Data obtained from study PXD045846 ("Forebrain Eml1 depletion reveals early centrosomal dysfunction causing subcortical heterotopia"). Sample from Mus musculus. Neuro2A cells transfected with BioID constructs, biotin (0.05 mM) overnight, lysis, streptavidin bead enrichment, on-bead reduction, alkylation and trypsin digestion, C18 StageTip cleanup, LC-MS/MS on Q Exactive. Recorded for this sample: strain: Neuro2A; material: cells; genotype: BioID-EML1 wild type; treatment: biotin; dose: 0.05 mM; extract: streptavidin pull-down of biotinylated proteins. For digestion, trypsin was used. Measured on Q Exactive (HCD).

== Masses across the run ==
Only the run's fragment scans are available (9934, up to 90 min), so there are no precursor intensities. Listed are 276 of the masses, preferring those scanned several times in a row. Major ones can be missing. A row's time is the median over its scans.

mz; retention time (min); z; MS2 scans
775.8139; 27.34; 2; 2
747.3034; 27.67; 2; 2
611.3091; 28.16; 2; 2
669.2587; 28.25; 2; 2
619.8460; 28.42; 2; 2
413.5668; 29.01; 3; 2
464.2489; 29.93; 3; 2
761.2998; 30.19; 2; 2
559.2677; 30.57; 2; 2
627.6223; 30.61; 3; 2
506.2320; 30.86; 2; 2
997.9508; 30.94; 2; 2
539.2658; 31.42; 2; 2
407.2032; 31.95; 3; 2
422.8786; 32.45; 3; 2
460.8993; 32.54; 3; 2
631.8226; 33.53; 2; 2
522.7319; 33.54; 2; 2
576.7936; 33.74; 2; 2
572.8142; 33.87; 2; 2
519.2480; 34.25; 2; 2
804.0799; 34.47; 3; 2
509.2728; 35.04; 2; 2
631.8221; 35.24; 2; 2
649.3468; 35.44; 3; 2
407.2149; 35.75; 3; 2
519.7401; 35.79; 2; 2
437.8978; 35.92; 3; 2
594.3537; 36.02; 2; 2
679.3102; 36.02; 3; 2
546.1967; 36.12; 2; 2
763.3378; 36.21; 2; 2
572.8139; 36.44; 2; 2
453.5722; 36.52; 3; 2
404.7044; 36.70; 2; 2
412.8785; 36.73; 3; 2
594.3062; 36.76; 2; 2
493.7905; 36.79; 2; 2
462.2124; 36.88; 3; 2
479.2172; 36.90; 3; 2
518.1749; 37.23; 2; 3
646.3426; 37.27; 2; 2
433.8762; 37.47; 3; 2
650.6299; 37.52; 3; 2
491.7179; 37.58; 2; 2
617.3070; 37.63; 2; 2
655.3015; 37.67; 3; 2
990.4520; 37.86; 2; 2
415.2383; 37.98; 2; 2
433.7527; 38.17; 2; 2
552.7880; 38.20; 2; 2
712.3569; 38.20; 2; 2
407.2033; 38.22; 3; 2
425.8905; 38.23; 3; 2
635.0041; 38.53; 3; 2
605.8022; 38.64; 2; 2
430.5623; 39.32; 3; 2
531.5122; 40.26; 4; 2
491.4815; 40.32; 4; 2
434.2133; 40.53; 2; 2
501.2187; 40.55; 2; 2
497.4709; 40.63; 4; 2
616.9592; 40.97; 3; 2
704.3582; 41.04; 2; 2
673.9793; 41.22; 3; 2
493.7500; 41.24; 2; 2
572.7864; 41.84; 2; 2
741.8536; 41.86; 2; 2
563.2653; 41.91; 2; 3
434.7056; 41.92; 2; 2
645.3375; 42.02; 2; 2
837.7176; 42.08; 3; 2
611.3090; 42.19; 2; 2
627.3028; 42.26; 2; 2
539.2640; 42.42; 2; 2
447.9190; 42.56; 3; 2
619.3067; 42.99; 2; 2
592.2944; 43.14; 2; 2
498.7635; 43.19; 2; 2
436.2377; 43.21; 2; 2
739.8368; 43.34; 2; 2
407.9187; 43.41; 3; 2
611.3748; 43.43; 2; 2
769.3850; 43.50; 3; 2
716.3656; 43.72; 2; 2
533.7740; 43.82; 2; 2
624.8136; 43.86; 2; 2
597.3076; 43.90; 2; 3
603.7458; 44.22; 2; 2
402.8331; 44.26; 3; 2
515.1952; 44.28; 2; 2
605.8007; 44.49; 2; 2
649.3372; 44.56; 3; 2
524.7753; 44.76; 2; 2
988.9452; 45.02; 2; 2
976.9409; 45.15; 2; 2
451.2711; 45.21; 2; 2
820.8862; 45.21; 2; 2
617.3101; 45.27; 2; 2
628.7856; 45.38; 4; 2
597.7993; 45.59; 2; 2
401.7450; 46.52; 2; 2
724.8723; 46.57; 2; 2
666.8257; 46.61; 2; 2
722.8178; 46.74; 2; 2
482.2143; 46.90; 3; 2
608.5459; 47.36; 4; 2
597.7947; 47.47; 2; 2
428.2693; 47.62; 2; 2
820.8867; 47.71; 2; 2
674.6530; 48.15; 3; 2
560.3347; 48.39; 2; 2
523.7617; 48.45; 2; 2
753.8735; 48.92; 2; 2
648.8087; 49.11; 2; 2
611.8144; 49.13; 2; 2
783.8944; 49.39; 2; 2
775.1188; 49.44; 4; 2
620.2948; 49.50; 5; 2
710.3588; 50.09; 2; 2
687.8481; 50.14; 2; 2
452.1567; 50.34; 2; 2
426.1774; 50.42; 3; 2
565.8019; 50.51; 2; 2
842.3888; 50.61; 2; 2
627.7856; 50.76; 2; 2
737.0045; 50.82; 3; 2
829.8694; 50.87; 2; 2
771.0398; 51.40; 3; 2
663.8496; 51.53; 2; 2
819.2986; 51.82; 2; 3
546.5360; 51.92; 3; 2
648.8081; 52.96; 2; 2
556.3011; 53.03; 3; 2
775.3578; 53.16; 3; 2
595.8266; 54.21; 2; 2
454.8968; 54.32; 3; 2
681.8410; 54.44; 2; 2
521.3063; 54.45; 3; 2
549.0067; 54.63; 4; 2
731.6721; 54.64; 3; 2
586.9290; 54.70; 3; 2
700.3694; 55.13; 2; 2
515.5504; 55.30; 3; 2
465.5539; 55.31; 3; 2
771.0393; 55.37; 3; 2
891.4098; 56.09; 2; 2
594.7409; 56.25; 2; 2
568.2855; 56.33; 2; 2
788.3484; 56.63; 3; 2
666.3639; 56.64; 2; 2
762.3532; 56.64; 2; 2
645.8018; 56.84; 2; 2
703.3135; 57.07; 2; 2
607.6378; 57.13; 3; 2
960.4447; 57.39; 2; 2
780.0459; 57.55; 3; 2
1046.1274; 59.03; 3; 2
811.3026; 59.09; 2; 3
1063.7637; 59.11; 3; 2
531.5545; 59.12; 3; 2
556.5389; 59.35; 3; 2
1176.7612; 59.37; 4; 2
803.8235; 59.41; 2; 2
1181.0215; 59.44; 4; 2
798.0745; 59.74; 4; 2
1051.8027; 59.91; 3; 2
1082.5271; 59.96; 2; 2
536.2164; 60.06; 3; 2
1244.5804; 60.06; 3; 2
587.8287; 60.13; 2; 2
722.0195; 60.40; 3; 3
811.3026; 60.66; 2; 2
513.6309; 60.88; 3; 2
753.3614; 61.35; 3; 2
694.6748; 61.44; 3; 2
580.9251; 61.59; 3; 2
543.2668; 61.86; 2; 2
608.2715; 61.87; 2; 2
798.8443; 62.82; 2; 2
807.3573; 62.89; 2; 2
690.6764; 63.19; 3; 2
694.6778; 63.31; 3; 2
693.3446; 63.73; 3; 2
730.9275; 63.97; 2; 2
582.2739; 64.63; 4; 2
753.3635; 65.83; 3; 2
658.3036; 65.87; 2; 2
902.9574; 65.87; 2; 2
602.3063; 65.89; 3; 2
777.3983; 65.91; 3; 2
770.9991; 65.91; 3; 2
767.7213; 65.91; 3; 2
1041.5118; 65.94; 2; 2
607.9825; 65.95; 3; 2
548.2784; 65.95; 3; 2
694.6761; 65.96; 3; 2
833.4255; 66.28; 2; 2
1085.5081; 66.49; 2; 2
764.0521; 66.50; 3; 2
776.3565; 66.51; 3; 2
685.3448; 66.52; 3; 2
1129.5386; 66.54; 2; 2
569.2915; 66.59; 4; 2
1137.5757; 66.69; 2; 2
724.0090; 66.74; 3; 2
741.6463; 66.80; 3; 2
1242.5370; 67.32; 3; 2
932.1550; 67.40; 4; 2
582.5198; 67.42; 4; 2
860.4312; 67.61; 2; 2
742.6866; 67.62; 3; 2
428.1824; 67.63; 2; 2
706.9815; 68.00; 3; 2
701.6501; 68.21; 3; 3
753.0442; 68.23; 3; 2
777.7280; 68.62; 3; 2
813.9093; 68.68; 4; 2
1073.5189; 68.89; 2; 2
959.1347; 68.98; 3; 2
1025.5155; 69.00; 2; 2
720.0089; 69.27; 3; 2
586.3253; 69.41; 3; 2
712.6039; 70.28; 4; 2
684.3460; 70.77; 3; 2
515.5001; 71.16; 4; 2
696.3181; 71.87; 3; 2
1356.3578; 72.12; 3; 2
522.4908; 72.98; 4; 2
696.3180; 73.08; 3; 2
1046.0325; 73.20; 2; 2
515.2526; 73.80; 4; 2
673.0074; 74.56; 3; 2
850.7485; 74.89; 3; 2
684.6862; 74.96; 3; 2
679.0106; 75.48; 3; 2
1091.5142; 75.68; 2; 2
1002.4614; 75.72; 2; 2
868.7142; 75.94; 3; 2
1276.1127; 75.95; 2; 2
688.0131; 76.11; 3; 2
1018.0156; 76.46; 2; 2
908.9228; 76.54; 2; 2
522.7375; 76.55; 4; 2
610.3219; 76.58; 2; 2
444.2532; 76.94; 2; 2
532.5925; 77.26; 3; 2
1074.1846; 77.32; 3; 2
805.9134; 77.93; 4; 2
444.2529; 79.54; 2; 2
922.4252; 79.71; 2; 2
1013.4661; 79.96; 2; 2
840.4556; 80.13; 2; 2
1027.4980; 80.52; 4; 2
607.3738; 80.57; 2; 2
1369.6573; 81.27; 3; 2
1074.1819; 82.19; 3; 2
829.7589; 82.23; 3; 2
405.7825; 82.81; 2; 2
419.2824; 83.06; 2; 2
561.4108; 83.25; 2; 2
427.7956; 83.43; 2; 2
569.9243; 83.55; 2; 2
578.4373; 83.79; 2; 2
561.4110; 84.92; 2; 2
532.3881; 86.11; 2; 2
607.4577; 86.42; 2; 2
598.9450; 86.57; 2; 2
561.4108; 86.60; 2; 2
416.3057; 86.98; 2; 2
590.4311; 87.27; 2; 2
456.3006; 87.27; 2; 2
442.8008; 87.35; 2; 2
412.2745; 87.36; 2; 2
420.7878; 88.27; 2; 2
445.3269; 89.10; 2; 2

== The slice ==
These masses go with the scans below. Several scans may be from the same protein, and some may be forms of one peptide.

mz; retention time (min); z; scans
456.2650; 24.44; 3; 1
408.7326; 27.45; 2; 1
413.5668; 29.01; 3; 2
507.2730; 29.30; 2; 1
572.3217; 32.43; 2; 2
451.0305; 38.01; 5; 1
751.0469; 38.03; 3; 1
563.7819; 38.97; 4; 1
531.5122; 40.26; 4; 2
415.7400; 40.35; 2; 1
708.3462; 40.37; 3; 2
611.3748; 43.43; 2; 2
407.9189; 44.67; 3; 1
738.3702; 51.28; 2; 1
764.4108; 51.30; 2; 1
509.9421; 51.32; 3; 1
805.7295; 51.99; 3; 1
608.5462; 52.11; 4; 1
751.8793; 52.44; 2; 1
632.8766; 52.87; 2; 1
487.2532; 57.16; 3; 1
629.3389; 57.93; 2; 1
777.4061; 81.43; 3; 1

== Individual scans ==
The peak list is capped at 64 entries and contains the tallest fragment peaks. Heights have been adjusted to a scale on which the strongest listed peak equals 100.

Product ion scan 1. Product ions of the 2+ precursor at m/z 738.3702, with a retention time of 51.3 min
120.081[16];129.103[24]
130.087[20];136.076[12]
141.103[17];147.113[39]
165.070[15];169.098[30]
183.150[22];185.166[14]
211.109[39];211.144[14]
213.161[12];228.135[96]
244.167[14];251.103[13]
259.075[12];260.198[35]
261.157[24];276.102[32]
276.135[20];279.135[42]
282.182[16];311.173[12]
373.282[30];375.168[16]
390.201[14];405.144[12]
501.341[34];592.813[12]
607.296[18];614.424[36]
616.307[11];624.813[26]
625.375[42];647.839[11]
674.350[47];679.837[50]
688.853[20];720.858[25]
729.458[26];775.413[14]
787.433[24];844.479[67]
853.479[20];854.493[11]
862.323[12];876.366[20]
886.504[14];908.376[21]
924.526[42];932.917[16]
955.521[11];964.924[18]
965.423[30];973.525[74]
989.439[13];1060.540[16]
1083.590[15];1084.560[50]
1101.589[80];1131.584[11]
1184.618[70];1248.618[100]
Peptide: VQM[+15.9949]QEDDIQLLK 90%
From: Echinoderm microtubule-associated protein-like 1 (Eml1, Q05BC3)
Marked peaks:
* 129.103 = y1-H2O
* 130.087 = y1-NH3
* 147.113 = y1
* 211.109 = b2-NH3
* 228.135 = b2
* 260.198 = y2
* 276.102 = QM[+15.9949] internal
* 311.173 = b3-CH4SO
* 373.282 = y3
* 375.168 = b3
* 405.144 = M[+15.9949]QE internal
* 501.341 = y4
* 592.813 = y10-CH4SO²⁺
* 614.424 = y5
* 616.307 = y10-NH3²⁺
* 624.813 = y10²⁺
* 679.837 = y11-H2O²⁺
* 729.458 = y6
* 844.479 = y7
* 862.323 = b7
* 955.521 = y8-H2O
* 973.525 = y8
* 1084.560 = y9-NH3
* 1101.589 = y9
* 1184.618 = y10-CH4SO
* 1248.618 = y10

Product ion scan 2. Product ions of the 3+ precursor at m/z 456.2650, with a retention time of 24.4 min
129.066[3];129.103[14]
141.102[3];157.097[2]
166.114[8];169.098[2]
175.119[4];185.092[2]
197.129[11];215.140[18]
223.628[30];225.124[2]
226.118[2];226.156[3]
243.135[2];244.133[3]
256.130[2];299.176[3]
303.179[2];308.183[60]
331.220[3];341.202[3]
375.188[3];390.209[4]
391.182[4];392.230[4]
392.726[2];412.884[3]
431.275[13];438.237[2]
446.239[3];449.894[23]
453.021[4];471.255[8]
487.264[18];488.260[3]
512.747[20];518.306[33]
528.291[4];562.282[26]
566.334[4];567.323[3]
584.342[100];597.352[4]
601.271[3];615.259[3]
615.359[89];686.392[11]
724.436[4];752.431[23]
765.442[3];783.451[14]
Peptide: KPSASLPAPSGARK 99%
From: Echinoderm microtubule-associated protein-like 1 (Eml1, Q05BC3)
Marked peaks:
* 129.066 = GA internal
* 129.103 = y1-H2O
* 141.102 = PA-CO internal
* 157.097 = b3²⁺
* 169.098 = PA internal
* 185.092 = PS internal
* 226.156 = b2
* 256.130 = PSA internal
* 299.176 = y6-H2O²⁺
* 308.183 = y6²⁺
* 341.202 = b7²⁺
* 392.230 = y8²⁺
* 431.275 = y4
* 471.255 = b5
* 518.306 = y5
* 566.334 = b6-H2O
* 567.323 = b6-NH3
* 584.342 = b6
* 597.352 = y6-H2O
* 615.359 = y6
* 686.392 = y7
* 724.436 = a8
* 752.431 = b8
* 765.442 = y8-H2O
* 783.451 = y8

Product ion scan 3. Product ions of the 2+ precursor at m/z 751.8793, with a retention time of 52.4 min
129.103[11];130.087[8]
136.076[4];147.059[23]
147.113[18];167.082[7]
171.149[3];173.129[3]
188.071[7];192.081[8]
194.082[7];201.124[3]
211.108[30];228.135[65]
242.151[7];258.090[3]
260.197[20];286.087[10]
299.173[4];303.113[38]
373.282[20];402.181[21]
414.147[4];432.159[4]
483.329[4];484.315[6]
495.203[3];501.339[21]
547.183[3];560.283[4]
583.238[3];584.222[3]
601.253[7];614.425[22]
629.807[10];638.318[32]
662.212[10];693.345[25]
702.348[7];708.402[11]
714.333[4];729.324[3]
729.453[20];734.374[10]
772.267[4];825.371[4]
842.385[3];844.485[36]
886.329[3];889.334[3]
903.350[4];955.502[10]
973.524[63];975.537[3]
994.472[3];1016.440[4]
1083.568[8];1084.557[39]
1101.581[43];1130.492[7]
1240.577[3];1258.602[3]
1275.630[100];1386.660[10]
Peptide: no peptide assigned

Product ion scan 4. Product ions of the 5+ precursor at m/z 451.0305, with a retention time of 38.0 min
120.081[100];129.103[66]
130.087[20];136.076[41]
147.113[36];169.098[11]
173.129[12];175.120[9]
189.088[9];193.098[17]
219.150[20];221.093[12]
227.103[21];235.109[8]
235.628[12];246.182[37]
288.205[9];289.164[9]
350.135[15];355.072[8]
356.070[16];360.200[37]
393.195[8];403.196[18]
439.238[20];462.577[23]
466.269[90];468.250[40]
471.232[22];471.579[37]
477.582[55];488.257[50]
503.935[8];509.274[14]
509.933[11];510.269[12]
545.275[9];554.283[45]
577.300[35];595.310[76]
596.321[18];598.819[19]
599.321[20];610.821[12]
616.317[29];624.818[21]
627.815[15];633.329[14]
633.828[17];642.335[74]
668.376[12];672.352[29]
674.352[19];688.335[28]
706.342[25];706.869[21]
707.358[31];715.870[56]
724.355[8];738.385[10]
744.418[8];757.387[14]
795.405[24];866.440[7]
Peptide: KNSESKPKEPAFSPEEGYVK 90%
From: Echinoderm microtubule-associated protein-like 1 (Eml1, Q05BC3)
Marked peaks:
* 120.081 = immonium F
* 129.103 = y1-H2O
* 130.087 = y1-NH3
* 136.076 = immonium Y
* 147.113 = y1
* 169.098 = PA internal
* 193.098 = GY-CO internal
* 221.093 = GY internal
* 227.103 = EP internal
* 235.109 = FS internal
* 246.182 = y2
* 350.135 = EGY internal
* 403.196 = PAFS internal
* 466.269 = y4
* 477.582 = b13³⁺
* 509.933 = b14³⁺
* 510.269 = b14³⁺ 13C
* 577.300 = y5-H2O
* 595.310 = y5
* 598.819 = b11²⁺
* 599.321 = b11²⁺ 13C
* 672.352 = b12²⁺
* 674.352 = b6
* 706.342 = y6-H2O
* 706.869 = b13-H2O²⁺
* 707.358 = b13-NH3²⁺
* 715.870 = b13²⁺
* 724.355 = y6
Another precursor seems to contribute: KVFFSEGAQANR (3+, m/z 451.90): y1 175.120, y2 289.164, y3 360.200, y4 488.257, y6 616.317, b6 738.385, b7 795.405, b8 866.440

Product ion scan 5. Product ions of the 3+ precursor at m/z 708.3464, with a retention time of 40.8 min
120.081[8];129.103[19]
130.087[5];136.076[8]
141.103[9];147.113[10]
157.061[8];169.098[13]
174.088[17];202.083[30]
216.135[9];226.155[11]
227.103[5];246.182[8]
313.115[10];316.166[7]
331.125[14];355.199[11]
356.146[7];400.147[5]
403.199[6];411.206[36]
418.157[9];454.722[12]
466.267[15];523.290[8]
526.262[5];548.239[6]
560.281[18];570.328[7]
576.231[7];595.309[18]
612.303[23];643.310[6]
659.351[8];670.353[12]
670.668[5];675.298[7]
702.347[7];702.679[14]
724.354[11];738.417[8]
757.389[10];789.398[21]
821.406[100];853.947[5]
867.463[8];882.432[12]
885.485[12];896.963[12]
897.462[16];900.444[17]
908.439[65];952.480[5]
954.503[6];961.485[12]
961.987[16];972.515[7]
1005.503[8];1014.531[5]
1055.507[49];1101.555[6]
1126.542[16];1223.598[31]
Compared with scan 4, this peptide measures about 128.10 Da lighter. Shared peaks include scan 4's y1, y2, y4, y5 and y6.
Peptide: NSESKPKEPAFSPEEGYVK 99%
From: Echinoderm microtubule-associated protein-like 1 (Eml1, Q05BC3)
Marked peaks:
* 120.081 = immonium F
* 129.103 = y1-H2O
* 130.087 = y1-NH3
* 136.076 = immonium Y
* 141.103 = PA-CO internal
* 147.113 = y1
* 169.098 = PA internal
* 174.088 = a2
* 202.083 = b2
* 216.135 = SK internal
* 226.155 = KP internal
* 227.103 = EP internal
* 246.182 = y2
* 313.115 = b3-H2O
* 316.166 = PAF internal
* 331.125 = b3
* 355.199 = PKE internal
* 356.146 = PEE internal
* 400.147 = b4-H2O
* 403.199 = PAFS internal
* 411.206 = y7²⁺
* 418.157 = b4
* 454.722 = y8²⁺
* 466.267 = y4
* 523.290 = PKEPA internal
* 526.262 = b10-NH3²⁺
* 576.231 = PEEGY internal
* 595.309 = y5
* 612.303 = y11²⁺
* 643.310 = b6
* 670.353 = PKEPAF internal
* 675.298 = PEEGYV internal
* 702.347 = precursor-H2O³⁺
* 702.679 = precursor-NH3³⁺
* 724.354 = y6
* 789.398 = y14²⁺
* 821.406 = y7
* 882.432 = b8-H2O
* 896.963 = y16²⁺
* 897.462 = y16²⁺ 13C
* 900.444 = b8
* 908.439 = y8
* 952.480 = y17-H2O²⁺
* 961.485 = y17²⁺
* 961.987 = y17²⁺ 13C
* 1055.507 = y9
* 1126.542 = y10
* 1223.598 = y11

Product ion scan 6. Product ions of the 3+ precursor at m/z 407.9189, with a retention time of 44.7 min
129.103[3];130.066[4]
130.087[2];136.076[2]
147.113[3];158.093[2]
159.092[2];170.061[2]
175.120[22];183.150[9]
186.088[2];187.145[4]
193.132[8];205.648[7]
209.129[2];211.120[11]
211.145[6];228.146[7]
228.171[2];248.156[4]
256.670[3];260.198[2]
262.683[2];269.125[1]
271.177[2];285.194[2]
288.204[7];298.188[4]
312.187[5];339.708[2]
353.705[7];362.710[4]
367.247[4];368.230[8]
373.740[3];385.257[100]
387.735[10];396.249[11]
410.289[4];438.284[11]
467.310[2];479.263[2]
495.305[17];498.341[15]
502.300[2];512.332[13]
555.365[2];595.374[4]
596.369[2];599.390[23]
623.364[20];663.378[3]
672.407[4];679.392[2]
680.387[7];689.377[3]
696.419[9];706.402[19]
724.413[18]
Peptide: ARPLGQTLPLR 99%
From: Echinoderm microtubule-associated protein-like 1 (Eml1, Q05BC3)
Marked peaks:
* 158.093 = y1-NH3
* 175.120 = y1
* 183.150 = PL-CO internal
* 186.088 = GQ internal
* 193.132 = y3²⁺
* 211.120 = b2-NH3
* 211.145 = PL internal
* 228.146 = b2
* 248.156 = b5²⁺
* 271.177 = y2-NH3
* 288.204 = y2
* 312.187 = b6²⁺
* 353.705 = b7-H2O²⁺
* 362.710 = b7²⁺
* 367.247 = y3-H2O
* 368.230 = y3-NH3
* 385.257 = y3
* 410.289 = a4
* 438.284 = b4
* 467.310 = a5
* 495.305 = b5
* 498.341 = y4
* 595.374 = a6
* 599.390 = y5
* 623.364 = b6
* 696.419 = a7
* 706.402 = b7-H2O
* 724.413 = b7

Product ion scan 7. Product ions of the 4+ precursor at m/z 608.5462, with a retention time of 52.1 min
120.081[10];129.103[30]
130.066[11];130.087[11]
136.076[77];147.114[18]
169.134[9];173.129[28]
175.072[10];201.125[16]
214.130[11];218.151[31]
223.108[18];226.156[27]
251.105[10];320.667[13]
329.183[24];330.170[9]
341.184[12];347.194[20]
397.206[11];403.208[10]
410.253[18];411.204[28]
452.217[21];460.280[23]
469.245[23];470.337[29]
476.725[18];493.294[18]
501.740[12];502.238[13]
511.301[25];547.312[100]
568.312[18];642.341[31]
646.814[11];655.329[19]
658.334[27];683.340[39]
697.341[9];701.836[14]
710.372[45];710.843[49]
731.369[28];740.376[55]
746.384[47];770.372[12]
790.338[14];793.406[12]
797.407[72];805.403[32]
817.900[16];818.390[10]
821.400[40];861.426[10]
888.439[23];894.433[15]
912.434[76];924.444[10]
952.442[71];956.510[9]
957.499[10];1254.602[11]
Peptide: GRPVTM[+15.9949]YMPKDQVDSYSLEAK 55% or GRPVTMYM[+15.9949]PKDQVDSYSLEAK 40%
The fragments leave the site open.
From: Echinoderm microtubule-associated protein-like 1 (Eml1, Q05BC3)
Marked peaks under the best match:
* 129.103 = y1-H2O
* 130.087 = y1-NH3
* 136.076 = immonium Y
* 147.114 = y1
* 201.125 = y2-NH3
* 214.130 = b2
* 218.151 = y2
* 223.108 = SY-CO internal
* 226.156 = PK internal
* 251.105 = SY internal
* 320.667 = b6-H2O²⁺
* 329.183 = y3-H2O
* 330.170 = y3-NH3
* 341.184 = PKD internal
* 347.194 = y3
* 410.253 = b4
* 411.204 = b7²⁺
* 460.280 = y4
* 469.245 = PKDQ internal
* 476.725 = b8²⁺
* 493.294 = b5-H2O
* 511.301 = b5
* 547.312 = y5
* 568.312 = PKDQV internal
* 646.814 = b11²⁺
* 658.334 = b6
* 683.340 = y12-NH3²⁺
* 701.836 = b12-H2O²⁺
* 710.372 = y6
* 710.843 = b12²⁺
* 731.369 = y13-H2O²⁺
* 740.376 = y13²⁺
* 793.406 = a7
* 797.407 = y7
* 821.400 = b7
* 888.439 = b8-CH4SO
* 894.433 = y8-H2O
* 912.434 = y8
* 924.444 = a8
* 952.442 = b8
* 1254.602 = y11

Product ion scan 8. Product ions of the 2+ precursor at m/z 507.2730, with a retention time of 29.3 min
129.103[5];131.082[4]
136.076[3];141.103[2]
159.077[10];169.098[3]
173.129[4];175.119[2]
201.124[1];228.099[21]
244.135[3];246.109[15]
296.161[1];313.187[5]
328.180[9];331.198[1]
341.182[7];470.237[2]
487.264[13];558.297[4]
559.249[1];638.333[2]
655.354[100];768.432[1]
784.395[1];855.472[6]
Peptide: SASLPAPSGAR 99%
From: Echinoderm microtubule-associated protein-like 1 (Eml1, Q05BC3)
Marked peaks:
* 131.082 = a2
* 141.103 = PA-CO internal
* 159.077 = b2
* 169.098 = PA internal
* 173.129 = SL-CO internal
* 175.119 = y1
* 201.124 = SL internal
* 228.099 = b3-H2O
* 244.135 = y5²⁺
* 246.109 = b3
* 328.180 = y7²⁺
* 341.182 = b4-H2O
* 470.237 = y5-NH3
* 487.264 = y5
* 558.297 = y6
* 638.333 = y7-NH3
* 655.354 = y7
* 768.432 = y8
* 855.472 = y9

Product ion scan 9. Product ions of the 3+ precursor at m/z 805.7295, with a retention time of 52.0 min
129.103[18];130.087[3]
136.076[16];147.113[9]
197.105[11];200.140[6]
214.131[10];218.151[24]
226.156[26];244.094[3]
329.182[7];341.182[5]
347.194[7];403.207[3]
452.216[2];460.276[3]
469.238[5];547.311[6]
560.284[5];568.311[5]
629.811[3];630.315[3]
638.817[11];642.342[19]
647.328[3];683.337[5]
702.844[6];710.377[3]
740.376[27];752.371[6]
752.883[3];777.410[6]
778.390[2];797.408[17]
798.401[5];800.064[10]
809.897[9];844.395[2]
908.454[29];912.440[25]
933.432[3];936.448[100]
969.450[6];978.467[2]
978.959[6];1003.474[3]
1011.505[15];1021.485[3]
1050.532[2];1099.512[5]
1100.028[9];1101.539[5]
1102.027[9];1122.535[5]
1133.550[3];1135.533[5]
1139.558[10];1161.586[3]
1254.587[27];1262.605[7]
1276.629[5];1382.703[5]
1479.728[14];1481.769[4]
Peptide: GRPVTMYMPKDQVDSYSLEAK 99%
From: Echinoderm microtubule-associated protein-like 1 (Eml1, Q05BC3)
Marked peaks:
* 129.103 = y1-H2O
* 130.087 = y1-NH3
* 136.076 = immonium Y
* 147.113 = y1
* 197.105 = b2-NH3
* 200.140 = y2-H2O
* 214.131 = b2
* 218.151 = y2
* 226.156 = PK internal
* 244.094 = DQ internal
* 329.182 = y3-H2O
* 341.182 = PKD internal
* 347.194 = y3
* 403.207 = b7²⁺
* 460.276 = y4
* 547.311 = y5
* 568.311 = PKDQV internal
* 629.811 = b11-H2O²⁺
* 630.315 = b11-H2O²⁺ 13C
* 638.817 = b11²⁺
* 642.342 = b6
* 683.337 = y12-NH3²⁺
* 702.844 = b12²⁺
* 710.377 = y6
* 740.376 = y13²⁺
* 752.371 = b13²⁺
* 797.408 = y7
* 800.064 = precursor-NH3³⁺
* 809.897 = b14²⁺
* 844.395 = b15-H2O²⁺
* 908.454 = a8
* 912.440 = y8
* 936.448 = b8
* 969.450 = b17-H2O²⁺
* 978.467 = b17²⁺
* 1003.474 = y17²⁺
* 1011.505 = y9
* 1099.512 = b19²⁺
* 1101.539 = y19²⁺
* 1122.535 = y10-NH3
* 1139.558 = y10
* 1161.586 = b10
* 1254.587 = y11
* 1276.629 = b11
* 1382.703 = y12
* 1479.728 = y13

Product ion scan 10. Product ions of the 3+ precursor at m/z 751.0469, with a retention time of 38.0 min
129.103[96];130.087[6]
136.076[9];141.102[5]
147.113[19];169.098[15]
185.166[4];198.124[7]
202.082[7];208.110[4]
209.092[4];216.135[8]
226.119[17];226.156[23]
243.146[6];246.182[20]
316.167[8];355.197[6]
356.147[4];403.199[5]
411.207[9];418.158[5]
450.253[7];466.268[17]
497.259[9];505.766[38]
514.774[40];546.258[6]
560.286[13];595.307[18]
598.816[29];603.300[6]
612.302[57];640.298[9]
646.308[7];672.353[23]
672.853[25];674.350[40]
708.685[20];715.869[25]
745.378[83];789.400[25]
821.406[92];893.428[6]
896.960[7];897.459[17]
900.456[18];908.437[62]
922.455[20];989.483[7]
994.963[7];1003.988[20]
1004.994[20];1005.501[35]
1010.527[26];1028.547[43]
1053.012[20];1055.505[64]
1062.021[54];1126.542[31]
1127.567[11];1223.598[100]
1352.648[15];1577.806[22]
Same neutral mass as scan 4, at another charge and at about the same time. Recurring here: that scan's b6, b11²⁺, b12²⁺, b13²⁺, y1, y2, y4 and y5.
Peptide: KNSESKPKEPAFSPEEGYVK 99%
From: Echinoderm microtubule-associated protein-like 1 (Eml1, Q05BC3)
Marked peaks:
* 129.103 = y1-H2O
* 130.087 = y1-NH3
* 136.076 = immonium Y
* 141.102 = PA-CO internal
* 147.113 = y1
* 169.098 = PA internal
* 198.124 = SK-H2O internal
* 202.082 = NS internal
* 216.135 = SK internal
* 226.119 = b2-NH3
* 226.156 = KP internal
* 243.146 = b2
* 246.182 = y2
* 316.167 = PAF internal
* 355.197 = PKE internal
* 356.147 = PEE internal
* 403.199 = PAFS internal
* 411.207 = y7²⁺
* 418.158 = NSES internal
* 450.253 = b8²⁺
* 466.268 = y4
* 505.766 = b9-H2O²⁺
* 514.774 = b9²⁺
* 546.258 = b5
* 595.307 = y5
* 598.816 = b11²⁺
* 603.300 = y11-H2O²⁺
* 612.302 = y11²⁺
* 672.353 = b12²⁺
* 672.853 = b12²⁺ 13C
* 674.350 = b6
* 715.869 = b13²⁺
* 745.378 = precursor-NH3³⁺
* 789.400 = y14²⁺
* 821.406 = y7
* 893.428 = b16²⁺
* 896.960 = y16²⁺
* 908.437 = y8
* 994.963 = b18-NH3²⁺
* 1004.994 = y18²⁺
* 1005.501 = y18²⁺ 13C
* 1010.527 = b9-H2O
* 1028.547 = b9
* 1053.012 = b19²⁺
* 1055.505 = y9
* 1062.021 = y19²⁺
* 1126.542 = y10
* 1223.598 = y11
* 1352.648 = y12
* 1577.806 = y14

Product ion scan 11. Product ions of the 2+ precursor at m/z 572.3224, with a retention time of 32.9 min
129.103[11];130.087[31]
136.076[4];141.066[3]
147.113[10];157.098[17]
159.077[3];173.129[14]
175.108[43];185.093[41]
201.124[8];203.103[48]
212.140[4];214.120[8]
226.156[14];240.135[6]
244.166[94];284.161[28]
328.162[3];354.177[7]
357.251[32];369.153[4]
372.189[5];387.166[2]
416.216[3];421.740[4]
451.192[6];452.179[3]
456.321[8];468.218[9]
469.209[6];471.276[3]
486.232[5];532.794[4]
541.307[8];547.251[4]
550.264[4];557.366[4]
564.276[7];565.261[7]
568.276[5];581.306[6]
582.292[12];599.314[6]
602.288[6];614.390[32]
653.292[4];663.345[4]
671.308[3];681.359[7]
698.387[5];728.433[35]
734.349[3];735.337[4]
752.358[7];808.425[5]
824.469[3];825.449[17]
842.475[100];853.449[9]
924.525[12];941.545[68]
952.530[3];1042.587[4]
Peptide: TTVNNGTVLPK 99%
From: Echinoderm microtubule-associated protein-like 1 (Eml1, Q05BC3)
Marked peaks:
* 129.103 = y1-H2O
* 130.087 = y1-NH3
* 141.066 = GT-H2O internal
* 147.113 = y1
* 159.077 = GT internal
* 173.129 = TV-CO internal
* 175.108 = a2
* 185.093 = b2-H2O
* 201.124 = TV internal
* 203.103 = b2
* 214.120 = VN internal
* 226.156 = y2-H2O
* 244.166 = y2
* 284.161 = b3-H2O
* 328.162 = VNN internal
* 357.251 = y3
* 372.189 = NGTV internal
* 387.166 = NNGT internal
* 416.216 = b4
* 421.740 = y8²⁺
* 456.321 = y4
* 471.276 = y9²⁺
* 557.366 = y5
* 614.390 = y6
* 671.308 = b7-NH3
* 728.433 = y7
* 824.469 = y8-H2O
* 825.449 = y8-NH3
* 842.475 = y8
* 924.525 = y9-NH3
* 941.545 = y9
* 1042.587 = y10

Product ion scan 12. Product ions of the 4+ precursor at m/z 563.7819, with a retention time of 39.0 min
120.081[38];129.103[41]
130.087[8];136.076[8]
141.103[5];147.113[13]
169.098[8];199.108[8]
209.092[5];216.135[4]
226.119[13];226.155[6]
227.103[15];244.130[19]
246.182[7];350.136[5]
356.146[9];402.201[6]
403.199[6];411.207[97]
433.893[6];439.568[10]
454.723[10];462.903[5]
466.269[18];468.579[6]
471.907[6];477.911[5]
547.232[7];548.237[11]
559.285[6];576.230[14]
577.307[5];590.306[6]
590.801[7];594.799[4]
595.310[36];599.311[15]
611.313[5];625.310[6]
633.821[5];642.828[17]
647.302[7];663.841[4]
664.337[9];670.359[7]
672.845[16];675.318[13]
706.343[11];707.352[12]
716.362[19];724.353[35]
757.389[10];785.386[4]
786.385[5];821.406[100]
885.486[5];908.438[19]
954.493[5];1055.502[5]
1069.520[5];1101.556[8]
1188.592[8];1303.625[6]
Compared with scan 10, this peptide measures about 0.98 Da heavier. Shared peaks include scan 10's y1, y2, y4, y5, y7, y7²⁺, y8 and y9. Shifted by that mass, divided by the ion's charge: scan 10's b2 to 244.130, b5 to 547.232, b11²⁺ to 599.311, b12²⁺ to 672.845, b13²⁺ to 716.362.
Peptide: KN[+0.9840]SESKPKEPAFSPEEGYVK 98%
From: Echinoderm microtubule-associated protein-like 1 (Eml1, Q05BC3)
Marked peaks:
* 120.081 = immonium F
* 129.103 = y1-H2O
* 130.087 = y1-NH3
* 136.076 = immonium Y
* 141.103 = PA-CO internal
* 147.113 = y1
* 169.098 = PA internal
* 216.135 = a2
* 226.119 = b2-H2O
* 226.155 = KP internal
* 227.103 = b2-NH3
* 244.130 = b2
* 246.182 = y2
* 350.136 = EGY internal
* 356.146 = PEE internal
* 402.201 = y7-H2O²⁺
* 403.199 = PAFS internal
* 411.207 = y7²⁺
* 454.723 = y8²⁺
* 466.269 = y4
* 477.911 = b13³⁺
* 547.232 = b5
* 559.285 = precursor-H2O⁴⁺
* 576.230 = PEEGY internal
* 590.306 = b11-H2O²⁺
* 590.801 = b11-NH3²⁺
* 595.310 = y5
* 599.311 = b11²⁺
* 663.841 = b12-H2O²⁺
* 664.337 = b12-NH3²⁺
* 670.359 = PKEPAF internal
* 672.845 = b12²⁺
* 706.343 = y6-H2O
* 707.352 = b13-H2O²⁺
* 716.362 = b13²⁺
* 724.353 = y6
* 821.406 = y7
* 908.438 = y8
* 1055.502 = y9

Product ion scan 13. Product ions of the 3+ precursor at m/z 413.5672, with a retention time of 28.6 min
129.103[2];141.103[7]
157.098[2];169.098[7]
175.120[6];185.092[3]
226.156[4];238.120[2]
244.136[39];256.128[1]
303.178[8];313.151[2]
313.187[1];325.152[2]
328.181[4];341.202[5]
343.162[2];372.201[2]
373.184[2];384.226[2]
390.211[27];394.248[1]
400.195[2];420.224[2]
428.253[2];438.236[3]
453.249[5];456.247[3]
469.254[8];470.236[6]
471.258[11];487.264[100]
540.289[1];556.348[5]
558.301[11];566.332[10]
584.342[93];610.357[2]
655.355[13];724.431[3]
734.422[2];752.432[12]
Relative to scan 2, the neutral mass is about 128.09 Da lighter. The peaks in common include that scan's b2, b3²⁺, b5, b6, b7²⁺ and b8. Moved by the same mass, divided by the ion's charge: that scan's y4 to 303.178 (y3 here), y5 to 390.211 (y4 here), y6 to 487.264 (y5 here), y6²⁺ to 244.136 (y5²⁺ here), y7 to 558.301 (y6 here).
Peptide: KPSASLPAPSGAR 99%
From: Echinoderm microtubule-associated protein-like 1 (Eml1, Q05BC3)
Marked peaks:
* 141.103 = PA-CO internal
* 157.098 = b3²⁺
* 169.098 = PA internal
* 175.120 = y1
* 185.092 = PS internal
* 226.156 = b2
* 238.120 = PSA-H2O internal
* 244.136 = y5²⁺
* 256.128 = PSA internal
* 303.178 = y3
* 313.151 = APSG internal
* 313.187 = b3
* 328.181 = y7²⁺
* 341.202 = b7²⁺
* 343.162 = PSAS internal
* 372.201 = y4-H2O
* 373.184 = y4-NH3
* 384.226 = b4
* 390.211 = y4
* 453.249 = b5-H2O
* 456.247 = PSASL internal
* 469.254 = y5-H2O
* 470.236 = y5-NH3
* 471.258 = b5
* 487.264 = y5
* 540.289 = y6-H2O
* 556.348 = a6
* 558.301 = y6
* 566.332 = b6-H2O
* 584.342 = b6
* 655.355 = y7
* 734.422 = b8-H2O
* 752.432 = b8

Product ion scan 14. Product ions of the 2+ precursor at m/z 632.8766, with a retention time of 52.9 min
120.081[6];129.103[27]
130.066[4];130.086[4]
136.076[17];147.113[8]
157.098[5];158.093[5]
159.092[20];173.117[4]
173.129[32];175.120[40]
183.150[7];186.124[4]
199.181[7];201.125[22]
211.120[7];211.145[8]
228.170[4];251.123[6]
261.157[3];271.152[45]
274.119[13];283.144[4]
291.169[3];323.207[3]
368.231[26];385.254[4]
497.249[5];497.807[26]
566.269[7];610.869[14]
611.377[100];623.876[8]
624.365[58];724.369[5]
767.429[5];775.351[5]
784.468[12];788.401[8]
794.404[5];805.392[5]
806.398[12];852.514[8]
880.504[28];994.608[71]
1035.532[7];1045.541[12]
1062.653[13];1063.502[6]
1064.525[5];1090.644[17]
Relative to scan 6, this peptide measures about 43.00 Da heavier. Shared peaks include that scan's y1 and y3. Shifted by that mass: scan 6's b2 to 271.152.
Peptide: [+43.0058]-ARPLGQTLPLR 65% or other 35%
From: Echinoderm microtubule-associated protein-like 1 (Eml1, Q05BC3), if the peptide is right
Marked peaks:
* 158.093 = y1-NH3
* 175.120 = y1
* 183.150 = PL-CO internal
* 211.145 = PL internal
* 271.152 = b2
* 368.231 = y3-NH3
* 385.254 = y3
* 497.807 = y9²⁺
* 623.876 = precursor-H2O²⁺
* 624.365 = precursor-NH3²⁺
* 784.468 = y7
* 852.514 = a8
* 880.504 = b8
* 994.608 = y9
* 1090.644 = b10

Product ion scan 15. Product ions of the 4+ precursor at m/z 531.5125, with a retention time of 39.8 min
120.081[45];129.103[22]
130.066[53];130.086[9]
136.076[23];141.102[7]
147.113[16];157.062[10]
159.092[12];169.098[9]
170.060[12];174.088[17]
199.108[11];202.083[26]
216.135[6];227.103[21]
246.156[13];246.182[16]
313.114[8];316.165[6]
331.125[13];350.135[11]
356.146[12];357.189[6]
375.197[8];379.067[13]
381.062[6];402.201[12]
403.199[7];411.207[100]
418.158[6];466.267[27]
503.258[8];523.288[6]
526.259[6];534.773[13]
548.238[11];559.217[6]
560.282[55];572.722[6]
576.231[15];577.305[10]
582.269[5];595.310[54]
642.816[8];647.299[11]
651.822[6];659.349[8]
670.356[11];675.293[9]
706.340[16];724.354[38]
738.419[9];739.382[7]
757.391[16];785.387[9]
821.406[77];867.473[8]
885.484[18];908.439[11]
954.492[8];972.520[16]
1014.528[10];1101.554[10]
Same neutral mass as scan 5, at another charge. Recurring here: scan 5's y1, y2, y4, y5, y6, y7, y7²⁺ and y8.
Peptide: NSESKPKEPAFSPEEGYVK 99%
From: Echinoderm microtubule-associated protein-like 1 (Eml1, Q05BC3)
Marked peaks:
* 120.081 = immonium F
* 129.103 = y1-H2O
* 130.086 = y1-NH3
* 136.076 = immonium Y
* 141.102 = PA-CO internal
* 147.113 = y1
* 169.098 = PA internal
* 174.088 = a2
* 199.108 = EP-CO internal
* 202.083 = b2
* 216.135 = SK internal
* 227.103 = EP internal
* 246.182 = y2
* 313.114 = b3-H2O
* 316.165 = PAF internal
* 331.125 = b3
* 350.135 = EGY internal
* 356.146 = PEE internal
* 402.201 = y7-H2O²⁺
* 403.199 = PAFS internal
* 411.207 = y7²⁺
* 418.158 = b4
* 466.267 = y4
* 523.288 = PKEPA internal
* 526.259 = b10-NH3²⁺
* 534.773 = b10²⁺
* 576.231 = PEEGY internal
* 577.305 = y5-H2O
* 595.310 = y5
* 642.816 = b12-H2O²⁺
* 651.822 = b12²⁺
* 670.356 = PKEPAF internal
* 706.340 = y6-H2O
* 724.354 = y6
* 821.406 = y7
* 908.439 = y8

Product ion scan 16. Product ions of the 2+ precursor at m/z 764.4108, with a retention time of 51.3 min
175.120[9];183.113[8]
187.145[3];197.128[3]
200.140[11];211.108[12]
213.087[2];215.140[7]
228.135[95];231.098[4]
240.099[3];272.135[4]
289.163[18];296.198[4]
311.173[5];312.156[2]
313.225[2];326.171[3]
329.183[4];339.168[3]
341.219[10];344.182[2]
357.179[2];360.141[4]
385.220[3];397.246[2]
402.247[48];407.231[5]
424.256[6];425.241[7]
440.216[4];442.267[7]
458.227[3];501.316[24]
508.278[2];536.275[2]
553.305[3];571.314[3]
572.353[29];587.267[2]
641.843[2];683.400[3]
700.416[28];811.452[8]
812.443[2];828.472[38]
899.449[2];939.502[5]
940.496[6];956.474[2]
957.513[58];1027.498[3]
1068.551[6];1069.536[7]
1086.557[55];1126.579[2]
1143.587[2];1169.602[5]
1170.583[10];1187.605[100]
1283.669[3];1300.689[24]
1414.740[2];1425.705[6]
Peptide: LNITEEQQAVLNR 99%
From: Echinoderm microtubule-associated protein-like 1 (Eml1, Q05BC3)
Marked peaks:
* 175.120 = y1
* 187.145 = IT-CO internal
* 197.128 = IT-H2O internal
* 200.140 = a2
* 211.108 = b2-NH3
* 213.087 = TE-H2O internal
* 215.140 = IT internal
* 228.135 = b2
* 231.098 = TE internal
* 272.135 = y2-NH3
* 289.163 = y2
* 311.173 = NIT-H2O internal
* 313.225 = a3
* 326.171 = ITE-H2O internal
* 329.183 = NIT internal
* 341.219 = b3
* 344.182 = ITE internal
* 360.141 = TEE internal
* 385.220 = y3-NH3
* 402.247 = y3
* 424.256 = b4-H2O
* 425.241 = b4-NH3
* 442.267 = b4
* 458.227 = NITE internal
* 501.316 = y4
* 553.305 = b5-H2O
* 571.314 = b5
* 572.353 = y5
* 641.843 = y11-H2O²⁺
* 700.416 = y6
* 811.452 = y7-NH3
* 828.472 = y7
* 939.502 = y8-H2O
* 940.496 = y8-NH3
* 956.474 = b8
* 957.513 = y8
* 1068.551 = y9-H2O
* 1069.536 = y9-NH3
* 1086.557 = y9
* 1126.579 = b10
* 1169.602 = y10-H2O
* 1170.583 = y10-NH3
* 1187.605 = y10
* 1283.669 = y11-NH3
* 1300.689 = y11
* 1414.740 = y12

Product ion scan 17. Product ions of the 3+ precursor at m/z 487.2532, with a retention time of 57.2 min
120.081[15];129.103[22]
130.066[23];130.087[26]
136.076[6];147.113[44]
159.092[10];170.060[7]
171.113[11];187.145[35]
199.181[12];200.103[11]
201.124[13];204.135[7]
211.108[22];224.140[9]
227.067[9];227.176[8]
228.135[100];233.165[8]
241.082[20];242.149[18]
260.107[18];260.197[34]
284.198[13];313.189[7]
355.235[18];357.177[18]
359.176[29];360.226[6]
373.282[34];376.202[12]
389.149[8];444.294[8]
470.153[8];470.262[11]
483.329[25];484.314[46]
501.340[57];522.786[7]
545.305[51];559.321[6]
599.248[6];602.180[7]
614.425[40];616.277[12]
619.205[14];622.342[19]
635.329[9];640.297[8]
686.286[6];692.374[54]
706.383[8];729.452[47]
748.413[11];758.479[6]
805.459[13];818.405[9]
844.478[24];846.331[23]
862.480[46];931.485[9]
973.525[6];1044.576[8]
Compared with scan 1, this peptide measures about 15.99 Da lighter. Recurring here: that scan's y1, y2, y3, y4, y5, y6, y7 and y8. Shifted by that mass: that scan's b3 to 359.176, b7 to 846.331.
Peptide: VQMQEDDIQLLK 99%
From: Echinoderm microtubule-associated protein-like 1 (Eml1, Q05BC3)
Marked peaks:
* 129.103 = y1-H2O
* 130.087 = y1-NH3
* 147.113 = y1
* 187.145 = y3²⁺
* 199.181 = LL-CO internal
* 211.108 = b2-NH3
* 227.176 = LL internal
* 228.135 = b2
* 242.149 = IQ internal
* 260.107 = QM internal
* 260.197 = y2
* 355.235 = IQL internal
* 357.177 = DIQ internal
* 359.176 = b3
* 373.282 = y3
* 389.149 = MQE internal
* 470.262 = DIQL internal
* 483.329 = y4-H2O
* 484.314 = y4-NH3
* 501.340 = y4
* 599.248 = b5-NH3
* 614.425 = y5
* 616.277 = b5
* 729.452 = y6
* 844.478 = y7
* 846.331 = b7
* 973.525 = y8

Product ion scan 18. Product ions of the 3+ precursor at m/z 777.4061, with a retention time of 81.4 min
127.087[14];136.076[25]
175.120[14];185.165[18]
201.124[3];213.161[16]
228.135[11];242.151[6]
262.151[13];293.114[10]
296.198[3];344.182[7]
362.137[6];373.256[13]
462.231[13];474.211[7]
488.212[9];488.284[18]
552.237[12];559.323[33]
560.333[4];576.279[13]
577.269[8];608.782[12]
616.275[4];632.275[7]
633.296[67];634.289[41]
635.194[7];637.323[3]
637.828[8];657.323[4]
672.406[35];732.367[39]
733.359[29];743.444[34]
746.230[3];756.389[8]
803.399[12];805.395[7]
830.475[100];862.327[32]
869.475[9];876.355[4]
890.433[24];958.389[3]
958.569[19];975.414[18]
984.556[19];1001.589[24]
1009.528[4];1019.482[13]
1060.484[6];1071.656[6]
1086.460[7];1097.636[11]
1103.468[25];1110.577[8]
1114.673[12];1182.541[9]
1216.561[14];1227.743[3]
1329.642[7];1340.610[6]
Compared with scan 1, this peptide measures about 854.47 Da heavier. Recurring here: scan 1's b2 and b7. Moved by the same mass: that scan's y1 to 1001.589 (y9 here), y2 to 1114.673 (y10 here), y3 to 1227.743 (y11 here).
Peptide: VQM[+15.9949]QEDDIQLLK[+43.0058]SALADVVR 90%
From: Echinoderm microtubule-associated protein-like 1 (Eml1, Q05BC3)
Marked peaks:
* 175.120 = y1
* 228.135 = b2
* 242.151 = IQ internal
* 373.256 = y3
* 488.284 = y4
* 559.323 = y5
* 632.275 = b5
* 672.406 = y6
* 743.444 = y7
* 830.475 = y8
* 862.327 = b7
* 958.389 = b8-NH3
* 975.414 = b8
* 984.556 = y9-NH3
* 1001.589 = y9
* 1097.636 = y10-NH3
* 1103.468 = b9
* 1114.673 = y10
* 1216.561 = b10
* 1227.743 = y11
* 1329.642 = b11

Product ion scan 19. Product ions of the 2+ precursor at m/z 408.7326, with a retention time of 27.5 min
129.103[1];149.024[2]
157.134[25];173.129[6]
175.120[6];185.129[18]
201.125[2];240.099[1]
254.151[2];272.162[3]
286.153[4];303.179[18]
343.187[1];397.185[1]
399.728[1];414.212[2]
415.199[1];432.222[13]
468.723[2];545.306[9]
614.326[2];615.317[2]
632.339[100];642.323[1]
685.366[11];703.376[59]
Peptide: IASLEQR 99%
From: Echinoderm microtubule-associated protein-like 1 (Eml1, Q05BC3)
Marked peaks:
* 157.134 = a2
* 173.129 = SL-CO internal
* 175.120 = y1
* 185.129 = b2
* 201.125 = SL internal
* 254.151 = b3-H2O
* 272.162 = b3
* 286.153 = y2-NH3
* 303.179 = y2
* 343.187 = y6-H2O²⁺
* 399.728 = precursor-H2O²⁺
* 414.212 = y3-H2O
* 415.199 = y3-NH3
* 432.222 = y3
* 545.306 = y4
* 614.326 = y5-H2O
* 615.317 = y5-NH3
* 632.339 = y5
* 685.366 = y6-H2O
* 703.376 = y6

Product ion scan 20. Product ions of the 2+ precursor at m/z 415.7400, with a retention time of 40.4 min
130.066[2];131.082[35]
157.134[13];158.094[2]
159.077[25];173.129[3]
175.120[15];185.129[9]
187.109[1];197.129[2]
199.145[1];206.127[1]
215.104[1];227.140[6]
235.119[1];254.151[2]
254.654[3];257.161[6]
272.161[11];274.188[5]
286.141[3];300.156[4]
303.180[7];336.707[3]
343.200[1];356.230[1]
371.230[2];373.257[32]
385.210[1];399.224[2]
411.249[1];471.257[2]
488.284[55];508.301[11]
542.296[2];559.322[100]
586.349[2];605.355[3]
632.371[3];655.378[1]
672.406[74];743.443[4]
Compared with scan 18, this peptide measures about 1499.73 Da lighter. Shared peaks include scan 18's y1, y3, y4, y5, y6 and y7.
Peptide: SALADVVR 99%
From: Echinoderm microtubule-associated protein-like 1 (Eml1, Q05BC3)
Marked peaks:
* 131.082 = a2
* 157.134 = AL-CO internal
* 158.094 = y1-NH3
* 159.077 = b2
* 175.120 = y1
* 185.129 = AL internal
* 187.109 = DV-CO internal
* 199.145 = VV internal
* 215.104 = DV internal
* 254.151 = b3-H2O
* 257.161 = y2-NH3
* 272.161 = b3
* 274.188 = y2
* 286.141 = ADV internal
* 300.156 = LAD internal
* 336.707 = y6²⁺
* 343.200 = b4
* 356.230 = y3-NH3
* 373.257 = y3
* 385.210 = ADVV internal
* 399.224 = LADV internal
* 471.257 = y4-NH3
* 488.284 = y4
* 542.296 = y5-NH3
* 559.322 = y5
* 655.378 = y6-NH3
* 672.406 = y6
* 743.443 = y7

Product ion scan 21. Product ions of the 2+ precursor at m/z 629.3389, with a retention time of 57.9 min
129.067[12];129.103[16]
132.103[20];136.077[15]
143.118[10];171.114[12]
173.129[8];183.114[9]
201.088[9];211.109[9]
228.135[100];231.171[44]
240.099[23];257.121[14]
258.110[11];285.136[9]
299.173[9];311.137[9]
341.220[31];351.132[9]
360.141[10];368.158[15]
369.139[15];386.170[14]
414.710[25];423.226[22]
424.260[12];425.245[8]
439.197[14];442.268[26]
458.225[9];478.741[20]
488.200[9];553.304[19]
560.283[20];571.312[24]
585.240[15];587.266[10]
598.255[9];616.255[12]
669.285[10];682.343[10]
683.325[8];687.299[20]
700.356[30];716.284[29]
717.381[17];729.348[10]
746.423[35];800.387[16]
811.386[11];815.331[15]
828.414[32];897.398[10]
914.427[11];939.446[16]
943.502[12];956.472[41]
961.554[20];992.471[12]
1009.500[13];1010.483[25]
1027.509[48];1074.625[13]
Compared with scan 16, this peptide measures about 270.14 Da lighter. Recurring here: scan 16's b2, b3, b4, b5 and b8. Shifted by that mass: that scan's y3 to 132.103 (y1 here), y4 to 231.171 (y2 here).
Peptide: LNITEEQQAVL 99%
From: Echinoderm microtubule-associated protein-like 1 (Eml1, Q05BC3)
Marked peaks:
* 132.103 = y1
* 143.118 = AV-CO internal
* 171.114 = AV internal
* 211.109 = b2-NH3
* 228.135 = b2
* 231.171 = y2
* 240.099 = EQ-H2O internal
* 258.110 = EQ internal
* 299.173 = QAV internal
* 341.220 = b3
* 360.141 = TEE internal
* 368.158 = EQQ-H2O internal
* 386.170 = EQQ internal
* 424.260 = b4-H2O
* 425.245 = b4-NH3
* 442.268 = b4
* 458.225 = NITE internal
* 488.200 = TEEQ internal
* 553.304 = b5-H2O
* 571.312 = b5
* 682.343 = b6-H2O
* 683.325 = b6-NH3
* 700.356 = b6
* 811.386 = b7-NH3
* 828.414 = b7
* 939.446 = b8-NH3
* 956.472 = b8
* 1009.500 = b9-H2O
* 1010.483 = b9-NH3
* 1027.509 = b9

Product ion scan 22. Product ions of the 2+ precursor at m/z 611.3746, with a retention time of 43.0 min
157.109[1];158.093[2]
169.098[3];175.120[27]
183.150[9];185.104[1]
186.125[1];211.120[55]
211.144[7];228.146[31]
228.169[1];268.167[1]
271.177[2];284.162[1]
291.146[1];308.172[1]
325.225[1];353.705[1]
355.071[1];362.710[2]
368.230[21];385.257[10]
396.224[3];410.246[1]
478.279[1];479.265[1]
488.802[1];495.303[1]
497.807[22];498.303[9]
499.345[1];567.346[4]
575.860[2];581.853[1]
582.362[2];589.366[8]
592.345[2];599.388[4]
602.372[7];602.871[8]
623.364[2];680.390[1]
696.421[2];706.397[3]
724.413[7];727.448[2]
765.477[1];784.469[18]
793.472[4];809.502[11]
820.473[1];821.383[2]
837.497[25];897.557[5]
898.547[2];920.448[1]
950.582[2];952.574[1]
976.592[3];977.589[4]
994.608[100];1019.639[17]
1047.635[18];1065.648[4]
The same neutral mass as scan 6, in a different charge state, but 2 min earlier. Recurring here: scan 6's b2, b5, b6, b7, b7²⁺, y1, y3 and y5.
Peptide: ARPLGQTLPLR 99%
From: Echinoderm microtubule-associated protein-like 1 (Eml1, Q05BC3)
Marked peaks:
* 157.109 = y1-H2O
* 158.093 = y1-NH3
* 175.120 = y1
* 183.150 = PL-CO internal
* 211.120 = b2-NH3
* 211.144 = PL internal
* 228.146 = b2
* 268.167 = PLG internal
* 271.177 = y2-NH3
* 308.172 = b3-NH3
* 353.705 = b7-H2O²⁺
* 362.710 = b7²⁺
* 368.230 = y3-NH3
* 385.257 = y3
* 396.224 = PLGQ internal
* 410.246 = b8-H2O²⁺
* 478.279 = b5-NH3
* 488.802 = y9-H2O²⁺
* 495.303 = b5
* 497.807 = y9²⁺
* 567.346 = y10-NH3²⁺
* 575.860 = y10²⁺
* 582.362 = y5-NH3
* 599.388 = y5
* 602.372 = precursor-H2O²⁺
* 602.871 = precursor-H2O²⁺ 13C
* 623.364 = b6
* 696.421 = a7
* 706.397 = b7-H2O
* 724.413 = b7
* 727.448 = y6
* 784.469 = y7
* 809.502 = a8
* 820.473 = b8-NH3
* 837.497 = b8
* 897.557 = y8
* 976.592 = y9-H2O
* 977.589 = y9-NH3
* 994.608 = y9
* 1019.639 = a10
* 1047.635 = b10

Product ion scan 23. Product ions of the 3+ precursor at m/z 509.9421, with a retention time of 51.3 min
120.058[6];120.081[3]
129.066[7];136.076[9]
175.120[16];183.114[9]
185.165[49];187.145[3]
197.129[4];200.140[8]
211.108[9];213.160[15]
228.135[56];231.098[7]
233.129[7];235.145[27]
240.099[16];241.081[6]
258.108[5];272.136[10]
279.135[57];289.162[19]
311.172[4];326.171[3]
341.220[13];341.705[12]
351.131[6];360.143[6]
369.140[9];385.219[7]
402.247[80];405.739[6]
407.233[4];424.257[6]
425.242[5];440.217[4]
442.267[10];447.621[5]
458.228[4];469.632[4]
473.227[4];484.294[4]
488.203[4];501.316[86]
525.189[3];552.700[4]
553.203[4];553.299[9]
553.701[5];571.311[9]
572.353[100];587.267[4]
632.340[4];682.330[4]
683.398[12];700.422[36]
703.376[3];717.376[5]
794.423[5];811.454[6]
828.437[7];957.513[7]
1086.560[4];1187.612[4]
Same neutral mass as scan 16, in a different charge state and at about the same time. Recurring here: that scan's y1, y2, y3, y4, y5, y8, y9 and y10.
Peptide: LNITEEQQAVLNR 99%
From: Echinoderm microtubule-associated protein-like 1 (Eml1, Q05BC3)
Marked peaks:
* 175.120 = y1
* 185.165 = VL-CO internal
* 200.140 = a2
* 211.108 = b2-NH3
* 213.160 = VL internal
* 228.135 = b2
* 231.098 = TE internal
* 240.099 = EQ-H2O internal
* 258.108 = EQ internal
* 272.136 = y2-NH3
* 289.162 = y2
* 341.220 = b3
* 360.143 = TEE internal
* 385.219 = y3-NH3
* 402.247 = y3
* 424.257 = b4-H2O
* 425.242 = b4-NH3
* 442.267 = b4
* 458.228 = NITE internal
* 473.227 = ITEE internal
* 484.294 = y4-NH3
* 488.203 = TEEQ internal
* 501.316 = y4
* 553.299 = b5-H2O
* 571.311 = b5
* 572.353 = y5
* 957.513 = y8
* 1086.560 = y9
* 1187.612 = y10

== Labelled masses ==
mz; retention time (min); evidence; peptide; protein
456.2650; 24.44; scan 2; KPSASLPAPSGARK; Eml1
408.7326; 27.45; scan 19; IASLEQR; Eml1
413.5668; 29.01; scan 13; KPSASLPAPSGAR; Eml1
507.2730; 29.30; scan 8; SASLPAPSGAR; Eml1
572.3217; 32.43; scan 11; TTVNNGTVLPK; Eml1
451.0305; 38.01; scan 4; KNSESKPKEPAFSPEEGYVK; Eml1
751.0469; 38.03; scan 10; KNSESKPKEPAFSPEEGYVK; Eml1
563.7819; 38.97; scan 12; KN[+0.9840]SESKPKEPAFSPEEGYVK; Eml1
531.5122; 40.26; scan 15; NSESKPKEPAFSPEEGYVK; Eml1
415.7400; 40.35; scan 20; SALADVVR; Eml1
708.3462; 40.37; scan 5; NSESKPKEPAFSPEEGYVK; Eml1
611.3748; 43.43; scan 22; ARPLGQTLPLR; Eml1
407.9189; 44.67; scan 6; ARPLGQTLPLR; Eml1
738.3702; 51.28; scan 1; VQM[+15.9949]QEDDIQLLK; Eml1
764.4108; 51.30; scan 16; LNITEEQQAVLNR; Eml1
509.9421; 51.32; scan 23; LNITEEQQAVLNR; Eml1
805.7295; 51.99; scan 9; GRPVTMYMPKDQVDSYSLEAK; Eml1
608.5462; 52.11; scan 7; GRPVTM[+15.9949]YMPKDQVDSYSLEAK (site uncertain); Eml1
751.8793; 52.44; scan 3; unknown; -
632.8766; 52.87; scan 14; [+43.0058]-ARPLGQTLPLR (uncertain); Eml1, if the peptide is right
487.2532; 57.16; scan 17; VQMQEDDIQLLK; Eml1
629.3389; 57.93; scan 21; LNITEEQQAVL; Eml1
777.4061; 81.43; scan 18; VQM[+15.9949]QEDDIQLLK[+43.0058]SALADVVR; Eml1

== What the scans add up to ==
- Scans 1, 2, 4, 5, 6, 7, 8, 9, 10, 11, 12, 13, 15, 16, 17, 18, 19, 20, 21, 22 and 23: 14 peptides of Echinoderm microtubule-associated protein-like 1 (Eml1, Q05BC3). These scans cover residues 38-64, 66-78, 84-119, 168-187 and 192-212 of its 814 residues. Scan 14 may belong here too.